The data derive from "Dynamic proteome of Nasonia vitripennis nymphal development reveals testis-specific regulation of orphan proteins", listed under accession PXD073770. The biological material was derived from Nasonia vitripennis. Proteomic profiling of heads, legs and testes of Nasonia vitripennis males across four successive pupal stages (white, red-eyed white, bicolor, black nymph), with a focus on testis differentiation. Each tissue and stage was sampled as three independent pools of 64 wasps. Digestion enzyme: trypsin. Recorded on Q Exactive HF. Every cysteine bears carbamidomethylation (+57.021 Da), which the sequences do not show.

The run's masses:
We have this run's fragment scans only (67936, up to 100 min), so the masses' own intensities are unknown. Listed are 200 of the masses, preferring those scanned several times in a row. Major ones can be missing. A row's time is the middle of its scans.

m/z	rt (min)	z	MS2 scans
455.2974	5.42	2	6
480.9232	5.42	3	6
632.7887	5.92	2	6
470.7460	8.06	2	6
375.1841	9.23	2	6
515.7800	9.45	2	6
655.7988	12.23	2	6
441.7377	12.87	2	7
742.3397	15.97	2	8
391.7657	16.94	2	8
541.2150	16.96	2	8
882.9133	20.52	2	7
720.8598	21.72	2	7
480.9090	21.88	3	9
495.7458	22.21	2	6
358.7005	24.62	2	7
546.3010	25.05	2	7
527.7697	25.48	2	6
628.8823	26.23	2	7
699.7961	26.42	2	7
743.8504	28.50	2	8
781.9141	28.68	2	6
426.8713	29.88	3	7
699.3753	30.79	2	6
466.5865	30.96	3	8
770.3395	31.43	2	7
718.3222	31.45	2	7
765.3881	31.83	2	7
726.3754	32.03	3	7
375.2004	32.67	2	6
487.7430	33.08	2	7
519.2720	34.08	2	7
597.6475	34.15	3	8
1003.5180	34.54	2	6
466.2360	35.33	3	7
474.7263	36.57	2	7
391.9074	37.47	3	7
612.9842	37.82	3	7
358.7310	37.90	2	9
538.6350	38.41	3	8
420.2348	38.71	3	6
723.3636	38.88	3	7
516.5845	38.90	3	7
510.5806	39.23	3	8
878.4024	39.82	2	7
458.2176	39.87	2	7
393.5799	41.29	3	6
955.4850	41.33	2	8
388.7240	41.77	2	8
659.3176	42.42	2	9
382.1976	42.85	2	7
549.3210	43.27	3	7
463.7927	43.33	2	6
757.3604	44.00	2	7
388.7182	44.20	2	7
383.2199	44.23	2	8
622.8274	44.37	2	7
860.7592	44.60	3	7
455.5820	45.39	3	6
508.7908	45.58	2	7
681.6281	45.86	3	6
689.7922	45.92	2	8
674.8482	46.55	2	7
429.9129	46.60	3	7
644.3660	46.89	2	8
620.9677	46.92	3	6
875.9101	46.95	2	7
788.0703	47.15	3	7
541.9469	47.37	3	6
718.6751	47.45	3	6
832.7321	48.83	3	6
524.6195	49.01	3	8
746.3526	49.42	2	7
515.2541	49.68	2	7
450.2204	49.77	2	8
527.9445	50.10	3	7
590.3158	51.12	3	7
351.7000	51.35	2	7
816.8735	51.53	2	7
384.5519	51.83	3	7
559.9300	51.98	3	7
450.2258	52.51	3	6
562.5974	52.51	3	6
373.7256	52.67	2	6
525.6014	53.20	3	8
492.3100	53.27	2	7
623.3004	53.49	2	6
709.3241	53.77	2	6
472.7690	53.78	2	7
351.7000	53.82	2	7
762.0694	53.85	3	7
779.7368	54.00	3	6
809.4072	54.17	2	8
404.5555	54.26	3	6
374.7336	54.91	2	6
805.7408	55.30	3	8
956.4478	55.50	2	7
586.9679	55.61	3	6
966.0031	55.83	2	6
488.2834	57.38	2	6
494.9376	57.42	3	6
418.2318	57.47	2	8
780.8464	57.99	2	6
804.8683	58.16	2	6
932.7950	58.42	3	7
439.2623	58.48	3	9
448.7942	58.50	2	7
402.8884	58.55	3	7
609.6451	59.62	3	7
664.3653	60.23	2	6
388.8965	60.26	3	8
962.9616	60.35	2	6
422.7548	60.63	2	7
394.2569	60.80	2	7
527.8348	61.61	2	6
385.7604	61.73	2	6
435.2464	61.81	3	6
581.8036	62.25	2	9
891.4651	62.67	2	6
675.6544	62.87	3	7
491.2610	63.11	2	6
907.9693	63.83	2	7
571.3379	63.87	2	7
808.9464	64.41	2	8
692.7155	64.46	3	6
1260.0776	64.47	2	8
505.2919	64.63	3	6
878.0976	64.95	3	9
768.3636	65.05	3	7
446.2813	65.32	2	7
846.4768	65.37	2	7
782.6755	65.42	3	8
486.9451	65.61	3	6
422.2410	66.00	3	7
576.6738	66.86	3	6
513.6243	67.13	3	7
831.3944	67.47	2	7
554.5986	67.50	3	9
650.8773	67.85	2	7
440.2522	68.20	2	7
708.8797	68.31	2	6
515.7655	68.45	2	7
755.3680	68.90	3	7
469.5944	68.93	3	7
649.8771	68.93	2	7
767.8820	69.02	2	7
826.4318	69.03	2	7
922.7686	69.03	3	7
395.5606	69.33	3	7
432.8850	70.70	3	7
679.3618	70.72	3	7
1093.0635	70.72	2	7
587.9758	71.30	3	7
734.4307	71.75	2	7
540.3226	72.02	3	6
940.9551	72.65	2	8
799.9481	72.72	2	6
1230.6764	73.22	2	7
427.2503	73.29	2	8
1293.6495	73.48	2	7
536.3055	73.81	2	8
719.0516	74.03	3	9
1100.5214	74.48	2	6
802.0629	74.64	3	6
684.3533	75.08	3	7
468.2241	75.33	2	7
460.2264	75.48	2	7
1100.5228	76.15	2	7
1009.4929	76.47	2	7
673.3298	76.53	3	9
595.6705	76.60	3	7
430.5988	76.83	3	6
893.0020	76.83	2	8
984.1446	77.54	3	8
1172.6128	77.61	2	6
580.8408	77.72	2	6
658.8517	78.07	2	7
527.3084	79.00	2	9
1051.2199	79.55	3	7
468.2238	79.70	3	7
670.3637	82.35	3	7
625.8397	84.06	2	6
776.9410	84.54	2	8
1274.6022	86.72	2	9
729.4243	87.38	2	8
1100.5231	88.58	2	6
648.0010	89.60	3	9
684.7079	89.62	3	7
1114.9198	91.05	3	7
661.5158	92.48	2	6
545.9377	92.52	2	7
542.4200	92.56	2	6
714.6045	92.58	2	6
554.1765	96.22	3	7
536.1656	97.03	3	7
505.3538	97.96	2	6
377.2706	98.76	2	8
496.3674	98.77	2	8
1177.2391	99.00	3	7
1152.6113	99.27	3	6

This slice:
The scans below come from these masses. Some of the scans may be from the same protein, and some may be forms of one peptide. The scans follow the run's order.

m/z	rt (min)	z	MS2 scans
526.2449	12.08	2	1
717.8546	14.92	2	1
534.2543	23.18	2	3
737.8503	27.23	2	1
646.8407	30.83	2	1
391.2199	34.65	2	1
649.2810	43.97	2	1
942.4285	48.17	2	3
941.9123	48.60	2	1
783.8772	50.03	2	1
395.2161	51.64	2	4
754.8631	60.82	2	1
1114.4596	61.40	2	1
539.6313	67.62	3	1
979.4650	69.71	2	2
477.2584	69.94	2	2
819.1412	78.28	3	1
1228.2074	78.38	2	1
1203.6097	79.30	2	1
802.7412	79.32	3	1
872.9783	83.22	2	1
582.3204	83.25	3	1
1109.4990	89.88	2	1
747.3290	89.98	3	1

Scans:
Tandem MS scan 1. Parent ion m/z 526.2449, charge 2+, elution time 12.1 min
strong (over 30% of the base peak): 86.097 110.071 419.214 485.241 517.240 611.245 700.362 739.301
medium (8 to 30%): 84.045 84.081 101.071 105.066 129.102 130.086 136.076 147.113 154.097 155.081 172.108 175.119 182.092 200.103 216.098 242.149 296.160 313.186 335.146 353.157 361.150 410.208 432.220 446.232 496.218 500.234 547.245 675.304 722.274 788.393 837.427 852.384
Sequence: QALQDSM(ox)SR (99%)
From: Tetraspanin (100117272, A0A7M7G3B6)
Interpreted peaks: imm(L/I) = 86.097, p-18^2 = 517.240, y5 = 611.245, y6 = 739.301, y1 = 175.119, y4 = 496.218, b2-18 = 182.092, b3 = 313.186, b2 = 200.103, a2 = 172.108, a1 = 101.071, y7 = 852.384, y5-64 = 547.245, y6-64 = 675.304, y7-64 = 788.393, y6-17 = 722.274, imm(Q-17) = 84.045, y6-18^2 = 361.150, y4-64 = 432.220, int. LQ = 242.149, b3-17 = 296.160

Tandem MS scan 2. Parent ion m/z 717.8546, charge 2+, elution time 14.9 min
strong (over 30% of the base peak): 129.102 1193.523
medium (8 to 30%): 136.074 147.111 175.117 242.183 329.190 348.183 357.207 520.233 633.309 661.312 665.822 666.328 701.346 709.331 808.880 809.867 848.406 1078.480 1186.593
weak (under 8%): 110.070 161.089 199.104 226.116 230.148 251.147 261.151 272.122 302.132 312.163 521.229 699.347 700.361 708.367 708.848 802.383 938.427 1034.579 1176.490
Sequence: LKDTESQIGDSNK (99%)
From: Coiled-coil domain-containing protein 22 homolog (100117366, A0A7M7G2S4)
Interpreted peaks: y1-18 = 129.102, y11 = 1193.523, y5 = 520.233, y8 = 848.406, y12^2 = 661.312, y3 = 348.183, b2 = 242.183, y10 = 1078.480, p-17^2 = 709.331, b3 = 357.207, y6 = 633.309, y1 = 147.111, y11-17 = 1176.490, p-18^2 = 708.848, b7 = 802.383, y2 = 261.151

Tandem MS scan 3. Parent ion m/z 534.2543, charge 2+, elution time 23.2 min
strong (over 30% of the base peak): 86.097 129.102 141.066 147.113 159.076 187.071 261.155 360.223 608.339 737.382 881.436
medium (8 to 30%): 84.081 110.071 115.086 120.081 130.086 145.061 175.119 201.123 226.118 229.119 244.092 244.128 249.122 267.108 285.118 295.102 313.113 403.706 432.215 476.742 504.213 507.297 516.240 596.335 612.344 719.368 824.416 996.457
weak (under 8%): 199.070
Sequence: ADGSETFVNK (99%)
From: Prolyl endopeptidase (A0A7M7LLY6)
Interpreted peaks: b2 = 187.071, y2 = 261.155, y8 = 881.436, y1-18 = 129.102, a2 = 159.076, y5 = 608.339, y6 = 737.382, y1 = 147.113, y3 = 360.223, b3 = 244.092, y7 = 824.416, imm(K-17) = 84.081, y1-17 = 130.086, imm(F) = 120.081, int. GS = 145.061, y2-17 = 244.128, y6-18 = 719.368, y9 = 996.457, y7-18^2 = 403.706, b4-18 = 313.113, int. TF = 249.122, y8-18^2 = 432.215

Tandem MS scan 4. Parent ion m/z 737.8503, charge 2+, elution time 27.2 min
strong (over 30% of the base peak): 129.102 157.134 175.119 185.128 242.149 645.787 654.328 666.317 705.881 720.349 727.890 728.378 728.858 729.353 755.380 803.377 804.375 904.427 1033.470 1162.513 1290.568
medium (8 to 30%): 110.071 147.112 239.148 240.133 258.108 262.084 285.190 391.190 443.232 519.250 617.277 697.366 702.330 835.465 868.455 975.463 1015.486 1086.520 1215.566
Sequence: ALGAEETHFQSER (99%)
From: Sorting nexin (100117499, A0A7M7G3E6)
Interpreted peaks: y11^2 = 645.787, a2 = 157.134, y11 = 1290.568, y1 = 175.119, y8 = 1033.470, y6 = 803.377, y5 = 666.317, b3 = 242.149, y7 = 904.427, b2 = 185.128, y9 = 1162.513, y4 = 519.250, y12^2 = 702.330, y10^2 = 617.277, imm(H) = 110.071, y3 = 391.190, int. GAE = 258.108

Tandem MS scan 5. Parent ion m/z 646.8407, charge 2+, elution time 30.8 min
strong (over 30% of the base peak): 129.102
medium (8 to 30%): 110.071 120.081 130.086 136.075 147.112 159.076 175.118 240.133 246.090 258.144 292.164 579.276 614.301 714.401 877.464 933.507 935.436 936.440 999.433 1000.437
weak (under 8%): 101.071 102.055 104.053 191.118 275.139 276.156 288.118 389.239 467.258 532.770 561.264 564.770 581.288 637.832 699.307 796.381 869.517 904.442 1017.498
Sequence: TGEKYPEVLEK (99%)
From: Prolyl endopeptidase (A0A7M7LLY6)
Interpreted peaks: y1-18 = 129.102, y1 = 147.112, imm(Y) = 136.075, y6 = 714.401, y7 = 877.464, b2 = 159.076, y2-18 = 258.144, y1-17 = 130.086, b5 = 579.276, p-18^2 = 637.832, y2 = 276.156, b8 = 904.442, imm(E) = 102.055, y3 = 389.239, b5-18 = 561.264, b3 = 288.118

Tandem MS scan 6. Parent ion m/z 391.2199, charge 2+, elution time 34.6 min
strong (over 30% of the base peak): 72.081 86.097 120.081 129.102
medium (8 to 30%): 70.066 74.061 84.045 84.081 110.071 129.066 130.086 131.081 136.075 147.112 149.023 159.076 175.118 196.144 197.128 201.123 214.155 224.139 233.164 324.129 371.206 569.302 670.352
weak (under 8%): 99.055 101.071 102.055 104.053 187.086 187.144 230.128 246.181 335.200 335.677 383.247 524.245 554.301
Sequence: not identified

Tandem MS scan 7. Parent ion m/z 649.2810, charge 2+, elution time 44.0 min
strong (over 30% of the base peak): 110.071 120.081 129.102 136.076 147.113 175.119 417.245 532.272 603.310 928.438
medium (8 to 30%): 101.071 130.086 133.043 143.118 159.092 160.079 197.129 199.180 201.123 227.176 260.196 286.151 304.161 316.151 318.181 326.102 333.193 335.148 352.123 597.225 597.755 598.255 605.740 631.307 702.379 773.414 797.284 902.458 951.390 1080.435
Sequence: no reliable match

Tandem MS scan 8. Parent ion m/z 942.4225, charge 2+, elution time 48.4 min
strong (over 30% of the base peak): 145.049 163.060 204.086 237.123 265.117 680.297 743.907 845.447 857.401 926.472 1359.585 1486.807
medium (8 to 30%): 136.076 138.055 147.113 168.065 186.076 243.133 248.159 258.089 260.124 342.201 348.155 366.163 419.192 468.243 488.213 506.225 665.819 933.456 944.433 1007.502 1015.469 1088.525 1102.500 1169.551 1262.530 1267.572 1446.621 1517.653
Sequence: TYTASPCSASPYESFSK as its M+1 isotope (90%)
From: Tetraspanin (100117272, A0A7M7G3B6)
Interpreted peaks: y12 = 1359.585, a2 = 237.123, y7 = 857.401, y12^2 = 680.297, b2 = 265.117, y13 = 1446.621, y8 = 944.433, b3-18 = 348.155, y10 = 1102.500, b4-18 = 419.192, b5-18 = 506.225, y4 = 468.243, y9 = 1015.469, b3 = 366.163, y11 = 1262.530, imm(Y) = 136.076, y14 = 1517.653, y1 = 147.113, int. PC = 258.089, int. TAS = 260.124

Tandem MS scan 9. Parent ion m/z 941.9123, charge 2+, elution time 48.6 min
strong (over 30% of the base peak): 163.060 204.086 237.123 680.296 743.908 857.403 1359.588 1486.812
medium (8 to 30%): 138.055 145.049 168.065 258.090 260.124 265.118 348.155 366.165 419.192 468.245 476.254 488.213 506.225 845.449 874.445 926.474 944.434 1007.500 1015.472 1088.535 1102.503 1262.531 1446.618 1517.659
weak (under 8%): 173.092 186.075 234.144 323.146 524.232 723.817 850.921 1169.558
Sequence: TYTASPCSASPYESFSK (99%)
From: Tetraspanin (100117272, A0A7M7G3B6)
Interpreted peaks: y12 = 1359.588, y7 = 857.403, a2 = 237.123, y12^2 = 680.296, b2 = 265.118, y8 = 944.434, y13 = 1446.618, b3-18 = 348.155, y10 = 1102.503, b4-18 = 419.192, b5-18 = 506.225, y9 = 1015.472, y4 = 468.245, b3 = 366.165, y11 = 1262.531, y14 = 1517.659, int. TAS = 260.124, int. PC = 258.090, y2 = 234.144, y13^2 = 723.817, int. TA = 173.092, b5 = 524.232

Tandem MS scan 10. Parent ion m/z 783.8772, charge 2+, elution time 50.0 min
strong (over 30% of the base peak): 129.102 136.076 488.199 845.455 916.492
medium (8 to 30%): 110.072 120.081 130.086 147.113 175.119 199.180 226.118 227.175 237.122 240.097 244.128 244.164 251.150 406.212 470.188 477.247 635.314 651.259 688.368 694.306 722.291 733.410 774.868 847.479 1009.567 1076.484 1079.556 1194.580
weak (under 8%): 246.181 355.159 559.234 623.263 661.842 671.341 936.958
Sequence: (ac)-SDKDYAPLSAACVK (99%)
From: Protein VAC14 homolog (100122350, A0A7M7G7B4)
Interpreted peaks: y8 = 845.455, y1-18 = 129.102, b4 = 488.199, imm(Y) = 136.076, y9 = 916.492, y10 = 1079.556, y11 = 1194.580, y1 = 147.113, b4-18 = 470.188, y3 = 406.212, b5 = 651.259, int. DK = 244.128, y1-17 = 130.086, y6 = 635.314, y4 = 477.247, p-18^2 = 774.868, y2 = 246.181, b3-18 = 355.159, a5 = 623.263, y12^2 = 661.842

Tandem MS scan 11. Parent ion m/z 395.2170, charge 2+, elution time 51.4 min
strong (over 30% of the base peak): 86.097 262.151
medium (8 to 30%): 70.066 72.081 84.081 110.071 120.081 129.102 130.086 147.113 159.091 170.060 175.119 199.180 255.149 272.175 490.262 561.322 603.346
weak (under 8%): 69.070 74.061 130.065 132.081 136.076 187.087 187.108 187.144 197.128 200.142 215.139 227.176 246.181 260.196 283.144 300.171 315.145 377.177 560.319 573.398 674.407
Sequence: WIAGSQK (65%)
From: DNA/RNA non-specific endonuclease/pyrophosphatase/phosphodiesterase domain-containing protein (100115013, A0A7M6URM2), if the peptide is right
Interpreted peaks: imm(L/I) = 86.097, imm(W) = 159.091, y1-18 = 129.102, a2 = 272.175, imm(K-17) = 84.081, y5 = 490.262, y1 = 147.113, y6 = 603.346, y1-17 = 130.086, b2 = 300.171

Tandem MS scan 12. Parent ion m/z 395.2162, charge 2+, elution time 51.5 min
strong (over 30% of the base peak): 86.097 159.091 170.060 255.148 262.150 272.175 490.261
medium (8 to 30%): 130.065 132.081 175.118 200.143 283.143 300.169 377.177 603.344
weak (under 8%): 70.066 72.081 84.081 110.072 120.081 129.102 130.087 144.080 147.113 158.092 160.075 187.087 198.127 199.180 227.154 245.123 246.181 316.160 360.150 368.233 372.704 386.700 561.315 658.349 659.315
Sequence: WIAGSQK (40%)
From: DNA/RNA non-specific endonuclease/pyrophosphatase/phosphodiesterase domain-containing protein (100115013, A0A7M6URM2), if the peptide is right
Interpreted peaks: imm(W) = 159.091, a2 = 272.175, y5 = 490.261, imm(L/I) = 86.097, y6 = 603.344, b2 = 300.169, p-17^2 = 386.700, y1-18 = 129.102, imm(K-17) = 84.081, y1 = 147.113, y1-17 = 130.087

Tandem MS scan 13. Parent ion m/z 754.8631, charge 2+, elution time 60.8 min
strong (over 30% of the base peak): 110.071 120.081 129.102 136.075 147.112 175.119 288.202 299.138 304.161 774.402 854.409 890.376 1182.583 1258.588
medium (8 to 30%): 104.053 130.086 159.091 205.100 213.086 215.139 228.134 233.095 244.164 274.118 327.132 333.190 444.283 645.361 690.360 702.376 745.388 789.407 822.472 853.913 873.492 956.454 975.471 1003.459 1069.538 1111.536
Sequence: YYACESLYNVVK (90%)
From: Protein VAC14 homolog (100122350, A0A7M7G7B4)
Interpreted peaks: y1-18 = 129.102, imm(Y) = 136.075, a2 = 299.138, y1 = 147.112, y10 = 1182.583, b2 = 327.132, y1-17 = 130.086, y9 = 1111.536, y7 = 822.472
Apparently also in the isolation window: GSSVHYQMIPDASNELIDER [z=3] - y1 = 175.119, y2 = 304.161, b8 = 890.376, y8 = 975.471, b9 = 1003.459, y11 = 1258.588

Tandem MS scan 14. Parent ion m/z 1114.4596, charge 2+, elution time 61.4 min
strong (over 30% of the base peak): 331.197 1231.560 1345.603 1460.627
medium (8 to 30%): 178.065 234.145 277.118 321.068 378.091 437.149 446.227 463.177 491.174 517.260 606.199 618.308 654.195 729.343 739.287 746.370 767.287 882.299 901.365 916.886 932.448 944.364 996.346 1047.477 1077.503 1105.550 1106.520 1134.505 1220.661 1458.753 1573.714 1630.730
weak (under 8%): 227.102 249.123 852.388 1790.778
Sequence: FECCGIDNPSDWQTADPSK as its M+1 isotope (99%)
From: Tetraspanin (100117272, A0A7M7G3B6)
Interpreted peaks: y11 = 1231.560, y3 = 331.197, y13 = 1460.627, y12 = 1345.603, y6 = 618.308, y8 = 932.448, b3 = 437.149, y4 = 446.227, y15 = 1630.730, int. CCG = 378.091, b2 = 277.118, y5 = 517.260, y7 = 746.370, int. CC = 321.068, a6 = 739.287, b6 = 767.287, y10 = 1134.505, y9 = 1047.477, y14 = 1573.714, int. CCGI = 491.174, y2 = 234.145, b5 = 654.195, y7-17 = 729.343, b8 = 996.346, a2 = 249.123, y16 = 1790.778

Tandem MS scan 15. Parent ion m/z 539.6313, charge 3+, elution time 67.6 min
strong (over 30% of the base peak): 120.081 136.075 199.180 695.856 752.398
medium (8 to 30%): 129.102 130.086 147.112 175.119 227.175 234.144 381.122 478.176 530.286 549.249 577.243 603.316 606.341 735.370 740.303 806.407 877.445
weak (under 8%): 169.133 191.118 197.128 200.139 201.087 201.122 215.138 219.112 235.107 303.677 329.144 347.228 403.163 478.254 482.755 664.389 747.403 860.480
Sequence: ILGQEEILDQFRR (90%)
From: 28S ribosomal protein S21, mitochondrial (A0A7M7IVS9)
Interpreted peaks: y11^2 = 695.856, y12^2 = 752.398, a2 = 199.180, imm(F) = 120.081, y4 = 606.341, y1 = 175.119, y8-17^2 = 530.286, b2 = 227.175, y9^2 = 603.316, y4^2 = 303.677
Apparently also in the isolation window: CGYPVYAAEQMISK [z=3] - y1 = 147.112, y2 = 234.144, y3 = 347.228, b3 = 381.122, b4 = 478.176, b5 = 577.243, y6 = 735.370, b6 = 740.303, y7 = 806.407, y8 = 877.445

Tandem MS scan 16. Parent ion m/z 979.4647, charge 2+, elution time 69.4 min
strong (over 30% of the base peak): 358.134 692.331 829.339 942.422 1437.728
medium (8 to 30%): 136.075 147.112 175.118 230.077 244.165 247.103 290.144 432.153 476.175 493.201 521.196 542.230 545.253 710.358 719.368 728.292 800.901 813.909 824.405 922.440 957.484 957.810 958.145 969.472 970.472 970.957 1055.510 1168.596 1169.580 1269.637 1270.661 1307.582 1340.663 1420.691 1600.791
Sequence: DGGQYPATLLLTADHDDR (99%)
From: Prolyl endopeptidase (A0A7M7LLY6)
Interpreted peaks: y13 = 1437.728, b4 = 358.134, y7 = 829.339, y8 = 942.422, y9 = 1055.510, y1 = 175.118, y13^2 = 719.368, y4 = 542.230, y10 = 1168.596, b5 = 521.196, y13-17 = 1420.691, imm(Y) = 136.075, y11 = 1269.637, y6 = 728.292, y2 = 290.144, p-17^2 = 970.957, y14^2 = 800.901, b3 = 230.077, y14 = 1600.791, y13-18^2 = 710.358, a5 = 493.201, y12 = 1340.663

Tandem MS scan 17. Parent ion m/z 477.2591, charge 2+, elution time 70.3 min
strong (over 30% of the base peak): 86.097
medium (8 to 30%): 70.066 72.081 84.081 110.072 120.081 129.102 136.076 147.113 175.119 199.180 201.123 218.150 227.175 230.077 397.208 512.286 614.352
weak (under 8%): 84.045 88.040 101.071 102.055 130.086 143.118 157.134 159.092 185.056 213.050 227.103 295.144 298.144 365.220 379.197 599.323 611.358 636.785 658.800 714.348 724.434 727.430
Sequence: DNLVFFAK (99%)
From: Prolyl endopeptidase (A0A7M7LLY6)
Interpreted peaks: imm(L/I) = 86.097, imm(F) = 120.081, y1-18 = 129.102, imm(V) = 72.081, b2 = 230.077, y4 = 512.286, y1 = 147.113, imm(K-17) = 84.081, y2-17 = 201.123, y2 = 218.150, y5 = 611.358, a1 = 88.040, y1-17 = 130.086, y3 = 365.220, b2-17 = 213.050, y6 = 724.434, int. FF = 295.144

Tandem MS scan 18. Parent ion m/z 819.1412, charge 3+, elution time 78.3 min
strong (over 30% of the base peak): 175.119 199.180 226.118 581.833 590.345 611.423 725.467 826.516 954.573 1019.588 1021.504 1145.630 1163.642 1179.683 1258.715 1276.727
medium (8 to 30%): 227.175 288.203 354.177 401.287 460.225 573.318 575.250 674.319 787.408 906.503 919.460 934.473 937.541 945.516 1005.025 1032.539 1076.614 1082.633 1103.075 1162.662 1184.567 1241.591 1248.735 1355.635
Sequence: LIATLQHEIGSLPQQTNPILIR (99%)
From: Prolyl endopeptidase (A0A7M7LLY6)
Interpreted peaks: y10 = 1179.683, y10^2 = 590.345, y8 = 954.573, y5 = 611.423, y7 = 826.516, b12-18 = 1258.715, b11-18 = 1145.630, int. PQ = 226.118, b11 = 1163.642, y6 = 725.467, b12 = 1276.727, a2 = 199.180, y1 = 175.119, b9 = 1019.588, y10-17^2 = 581.833, b8 = 906.503, y9 = 1082.633, int. PQQ = 354.177, b10 = 1076.614, b2 = 227.175, b11-18^2 = 573.318, y3 = 401.287, y8-17 = 937.541, y10-17 = 1162.662, a12 = 1248.735, y2 = 288.203

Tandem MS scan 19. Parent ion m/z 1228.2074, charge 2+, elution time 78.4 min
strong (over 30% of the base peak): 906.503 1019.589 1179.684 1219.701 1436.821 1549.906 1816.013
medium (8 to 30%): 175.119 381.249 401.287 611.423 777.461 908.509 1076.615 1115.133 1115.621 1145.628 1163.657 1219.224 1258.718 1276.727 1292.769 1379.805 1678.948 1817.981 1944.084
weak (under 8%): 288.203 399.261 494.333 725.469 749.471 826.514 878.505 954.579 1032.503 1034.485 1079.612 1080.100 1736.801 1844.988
Same neutral mass as scan 18, at another charge and at about the same time. The peaks in common include scan 18's y1, y2, y3, y5, y6, y7, y8 and y10.
Sequence: LIATLQHEIGSLPQQTNPILIR (99%)
From: Prolyl endopeptidase (A0A7M7LLY6)
Interpreted peaks: y10 = 1179.684, y13 = 1436.821, b8 = 906.503, y14 = 1549.906, b9 = 1019.589, p-17^2 = 1219.701, y16 = 1816.013, y15 = 1678.948, b12-18 = 1258.718, y1 = 175.119, b12 = 1276.727, y5 = 611.423, b7 = 777.461, y16^2 = 908.509, y11 = 1292.769, y12 = 1379.805, b11-18 = 1145.628, b10 = 1076.615, y20^2 = 1115.133, y17 = 1944.084, y3 = 401.287, b4-18 = 381.249, y19^2 = 1079.612, y7 = 826.514, y6 = 725.469, a7 = 749.471, b4 = 399.261, y2 = 288.203, b5-18 = 494.333, y8 = 954.579, a8 = 878.505, b17 = 1844.988

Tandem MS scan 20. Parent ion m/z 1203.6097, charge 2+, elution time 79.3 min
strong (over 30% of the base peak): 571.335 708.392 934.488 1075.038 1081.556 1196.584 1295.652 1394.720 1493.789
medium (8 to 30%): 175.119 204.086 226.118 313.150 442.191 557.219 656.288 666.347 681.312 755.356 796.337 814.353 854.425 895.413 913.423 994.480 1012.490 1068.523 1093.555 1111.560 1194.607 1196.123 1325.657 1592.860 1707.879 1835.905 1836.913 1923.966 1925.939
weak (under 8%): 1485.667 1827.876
Sequence: VGTPQSEDVVVVDFPEHPLWR (99%)
From: Prolyl endopeptidase (A0A7M7LLY6)
Interpreted peaks: y8 = 1081.556, y11 = 1394.720, y7 = 934.488, y10 = 1295.652, y9 = 1196.584, y4 = 571.335, y12 = 1493.789, y18^2 = 1075.038, y5 = 708.392, int. PQSED = 557.219, b9-18 = 895.413, y14 = 1707.879, b9 = 913.423, b10-18 = 994.480, int. PQ = 226.118, b10 = 1012.490, y13 = 1592.860, y15 = 1836.913, y1 = 175.119, b8 = 814.353, int. PQSEDV = 656.288, y16 = 1923.966, int. PQSE = 442.191, b11 = 1111.560, p-18^2 = 1194.607, b11-18 = 1093.555, b13 = 1325.657, int. PQS = 313.150

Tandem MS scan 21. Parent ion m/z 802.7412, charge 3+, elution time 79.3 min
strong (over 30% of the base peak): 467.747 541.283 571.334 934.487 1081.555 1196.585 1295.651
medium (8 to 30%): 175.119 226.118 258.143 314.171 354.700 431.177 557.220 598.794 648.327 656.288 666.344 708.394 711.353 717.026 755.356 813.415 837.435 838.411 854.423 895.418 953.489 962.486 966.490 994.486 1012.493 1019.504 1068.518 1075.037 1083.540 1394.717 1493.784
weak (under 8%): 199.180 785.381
Same neutral mass as scan 20, at another charge and at about the same time. The peaks in common include scan 20's y5, y7, y8, y9, y10, y11, y12 and y18^2.
Sequence: VGTPQSEDVVVVDFPEHPLWR (99%)
From: Prolyl endopeptidase (A0A7M7LLY6)
Interpreted peaks: y7 = 934.487, y4 = 571.334, y9 = 1196.585, y8 = 1081.555, y8^2 = 541.283, y10 = 1295.651, y7^2 = 467.747, int. PQ = 226.118, y5 = 708.394, y18^3 = 717.026, y11 = 1394.717, b10-18 = 994.486, b9-18 = 895.418, y16^2 = 962.486, y18^2 = 1075.037, y6 = 837.435, int. PQSED = 557.220, int. DVV = 314.171, int. PQSEDV = 656.288, y12 = 1493.784, b3 = 258.143, y1 = 175.119, b10 = 1012.493, y5^2 = 354.700, y10^2 = 648.327, y9^2 = 598.794, int. SEDV = 431.177

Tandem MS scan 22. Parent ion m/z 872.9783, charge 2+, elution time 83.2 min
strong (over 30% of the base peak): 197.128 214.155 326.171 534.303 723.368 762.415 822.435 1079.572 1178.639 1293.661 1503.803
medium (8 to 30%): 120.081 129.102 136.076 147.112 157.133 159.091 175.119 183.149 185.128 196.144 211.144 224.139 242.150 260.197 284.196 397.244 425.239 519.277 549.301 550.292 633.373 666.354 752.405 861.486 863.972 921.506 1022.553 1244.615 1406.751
Sequence: QLPLDVGTVVGFSGDLK (99%)
From: Prolyl endopeptidase (A0A7M7LLY6)
Interpreted peaks: int. PLD = 326.171, y11 = 1079.572, a2 = 214.155, y15 = 1503.803, y7 = 723.368, y13 = 1293.661, y8 = 822.435, y12 = 1178.639, int. LP-28 = 183.149, y15^2 = 752.405, b2 = 242.150, b2-18 = 224.139, int. PLDV = 425.239, y5 = 519.277, int. LP = 211.144, y9 = 921.506, y2 = 260.197, imm(F) = 120.081, y10 = 1022.553, y1-18 = 129.102, y1 = 147.112, p-18^2 = 863.972, y14 = 1406.751, b5-17 = 550.292, b5-18 = 549.301

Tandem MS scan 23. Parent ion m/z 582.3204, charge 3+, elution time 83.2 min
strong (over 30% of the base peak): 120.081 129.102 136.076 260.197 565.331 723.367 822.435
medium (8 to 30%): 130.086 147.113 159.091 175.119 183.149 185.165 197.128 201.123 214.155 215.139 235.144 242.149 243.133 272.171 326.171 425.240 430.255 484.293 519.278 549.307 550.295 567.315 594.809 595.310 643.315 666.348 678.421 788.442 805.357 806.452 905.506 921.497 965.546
Same neutral mass as scan 22, in a different charge state and at about the same time. Recurring here: scan 22's b2, y1, y2, y5, y7, y8 and y9.
Sequence: QLPLDVGTVVGFSGDLK (99%)
From: Prolyl endopeptidase (A0A7M7LLY6)
Interpreted peaks: y7 = 723.367, imm(F) = 120.081, y8 = 822.435, y1-18 = 129.102, y2 = 260.197, a2 = 214.155, int. PLD = 326.171, y6 = 666.348, y5 = 519.278, b8-18 = 806.452, y1 = 147.113, b2 = 242.149, int. TV = 201.123, b5-17 = 550.295, int. PLDV = 425.240, b5-18 = 549.307, y1-17 = 130.086, b5 = 567.315, y9 = 921.497, b9-18 = 905.506

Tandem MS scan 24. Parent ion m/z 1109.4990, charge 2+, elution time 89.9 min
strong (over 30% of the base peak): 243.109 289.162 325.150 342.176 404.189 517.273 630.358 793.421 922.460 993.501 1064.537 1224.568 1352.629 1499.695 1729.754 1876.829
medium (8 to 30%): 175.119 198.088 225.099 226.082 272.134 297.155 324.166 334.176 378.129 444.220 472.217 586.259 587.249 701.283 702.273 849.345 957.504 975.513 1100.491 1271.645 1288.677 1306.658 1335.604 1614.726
Sequence: QNVFDDFQCAAEYLIDNR (99%)
From: Prolyl endopeptidase (A0A7M7LLY6)
Interpreted peaks: y2 = 289.162, y10 = 1224.568, y3 = 404.189, b2 = 243.109, y6 = 793.421, y8 = 993.501, b3 = 342.176, y9 = 1064.537, y4 = 517.273, y15 = 1876.829, b3-17 = 325.150, y5 = 630.358, y11 = 1352.629, y7 = 922.460, y12 = 1499.695, y14 = 1729.754, y13 = 1614.726, p-18^2 = 1100.491, int. FDD = 378.129, b6-17 = 702.273, y1 = 175.119, b3-18 = 324.166, b2-17 = 226.082, b2-18 = 225.099, y11-17 = 1335.604, b4-17 = 472.217, b6-18 = 701.283, b5-18 = 586.259, b5-17 = 587.249, b7-17 = 849.345, y2-17 = 272.134

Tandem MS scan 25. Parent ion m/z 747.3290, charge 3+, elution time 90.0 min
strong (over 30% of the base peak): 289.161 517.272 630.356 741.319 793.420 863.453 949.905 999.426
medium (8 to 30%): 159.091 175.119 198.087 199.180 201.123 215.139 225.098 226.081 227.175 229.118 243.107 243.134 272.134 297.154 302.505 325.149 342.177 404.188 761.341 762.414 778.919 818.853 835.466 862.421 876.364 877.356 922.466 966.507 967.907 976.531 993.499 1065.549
Compared with scan 24, the neutral mass is about 21.98 Da heavier. Shared peaks include that scan's y1, y2, y3, y4, y5, y6, y7 and y8.
Sequence: QNVFDDFQCAAEYLIDNR plus a sodium ion in place of a proton (+21.982 Da), site not determined (90%)
From: Prolyl endopeptidase (A0A7M7LLY6)
Interpreted peaks: y2 = 289.161, y15^2 = 949.905, y5 = 630.356, y16^2 = 999.426, y6 = 793.420, p-18^3 = 741.319, y4 = 517.272, y14^2 = 876.364, b2 = 243.107, int. ID-28 = 201.123, y1 = 175.119, int. LI-28 = 199.180, y7 = 922.466, y13^2 = 818.853, b2-18 = 225.098, b2-17 = 226.081, y3 = 404.188, y8 = 993.499, int. ID = 229.118, b3-17 = 325.149, int. LI = 227.175, y2-17 = 272.134, b3 = 342.177

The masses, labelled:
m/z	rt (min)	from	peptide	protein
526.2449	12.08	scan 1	QALQDSM(ox)SR	Tetraspanin (A0A7M7G3B6)
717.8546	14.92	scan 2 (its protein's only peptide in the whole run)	LKDTESQIGDSNK	Coiled-coil domain-containing protein 22 homolog (A0A7M7G2S4) (rests on one peptide)
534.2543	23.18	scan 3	ADGSETFVNK	Prolyl endopeptidase (A0A7M7LLY6)
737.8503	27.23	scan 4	ALGAEETHFQSER	Sorting nexin (A0A7M7G3E6)
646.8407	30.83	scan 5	TGEKYPEVLEK	Prolyl endopeptidase (A0A7M7LLY6)
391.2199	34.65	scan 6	no label	-
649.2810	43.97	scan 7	no label	-
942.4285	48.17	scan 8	TYTASPCSASPYESFSK as its M+1 isotope	Tetraspanin (A0A7M7G3B6)
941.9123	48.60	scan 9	TYTASPCSASPYESFSK	Tetraspanin (A0A7M7G3B6)
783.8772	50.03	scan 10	(ac)-SDKDYAPLSAACVK	Protein VAC14 homolog (A0A7M7G7B4)
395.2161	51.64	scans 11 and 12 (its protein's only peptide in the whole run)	WIAGSQK (uncertain)	DNA/RNA non-specific endonuclease/pyrophosphatase/phosphodiesterase domain-containing protein (A0A7M6URM2), if the peptide is right (rests on one peptide)
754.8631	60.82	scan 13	YYACESLYNVVK	Protein VAC14 homolog (A0A7M7G7B4)
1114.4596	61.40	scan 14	FECCGIDNPSDWQTADPSK as its M+1 isotope	Tetraspanin (A0A7M7G3B6)
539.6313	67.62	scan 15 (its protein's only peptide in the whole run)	ILGQEEILDQFRR	28S ribosomal protein S21, mitochondrial (A0A7M7IVS9) (rests on one peptide)
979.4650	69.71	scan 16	DGGQYPATLLLTADHDDR	Prolyl endopeptidase (A0A7M7LLY6)
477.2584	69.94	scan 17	DNLVFFAK	Prolyl endopeptidase (A0A7M7LLY6)
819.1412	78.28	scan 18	LIATLQHEIGSLPQQTNPILIR	Prolyl endopeptidase (A0A7M7LLY6)
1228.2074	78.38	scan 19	LIATLQHEIGSLPQQTNPILIR	Prolyl endopeptidase (A0A7M7LLY6)
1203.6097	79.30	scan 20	VGTPQSEDVVVVDFPEHPLWR	Prolyl endopeptidase (A0A7M7LLY6)
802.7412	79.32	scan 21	VGTPQSEDVVVVDFPEHPLWR	Prolyl endopeptidase (A0A7M7LLY6)
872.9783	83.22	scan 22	QLPLDVGTVVGFSGDLK	Prolyl endopeptidase (A0A7M7LLY6)
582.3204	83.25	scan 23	QLPLDVGTVVGFSGDLK	Prolyl endopeptidase (A0A7M7LLY6)
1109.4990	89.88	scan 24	QNVFDDFQCAAEYLIDNR	Prolyl endopeptidase (A0A7M7LLY6)
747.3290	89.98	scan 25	QNVFDDFQCAAEYLIDNR with a sodium ion in place of a proton (+21.982 Da); the site is not settled	Prolyl endopeptidase (A0A7M7LLY6)

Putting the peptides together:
- Scans 1, 8, 9 and 14: 3 peptides of Tetraspanin (100117272, A0A7M7G3B6). These scans cover residues 116-124, 144-162 and 174-190 of its 239 residues.
- Scans 3, 5, 16, 17, 18, 19, 20, 21, 22, 23, 24 and 25: 8 peptides of Prolyl endopeptidase (A0A7M7LLY6). These scans cover residues 237-247, 274-283, 292-312, 334-341, 449-465, 599-616, 700-717 and 726-747 of its 783 residues.
- Scans 10 and 13: 2 peptides of Protein VAC14 homolog (100122350, A0A7M7G7B4). These scans cover residues 2-15 and 111-122 of its 695 residues.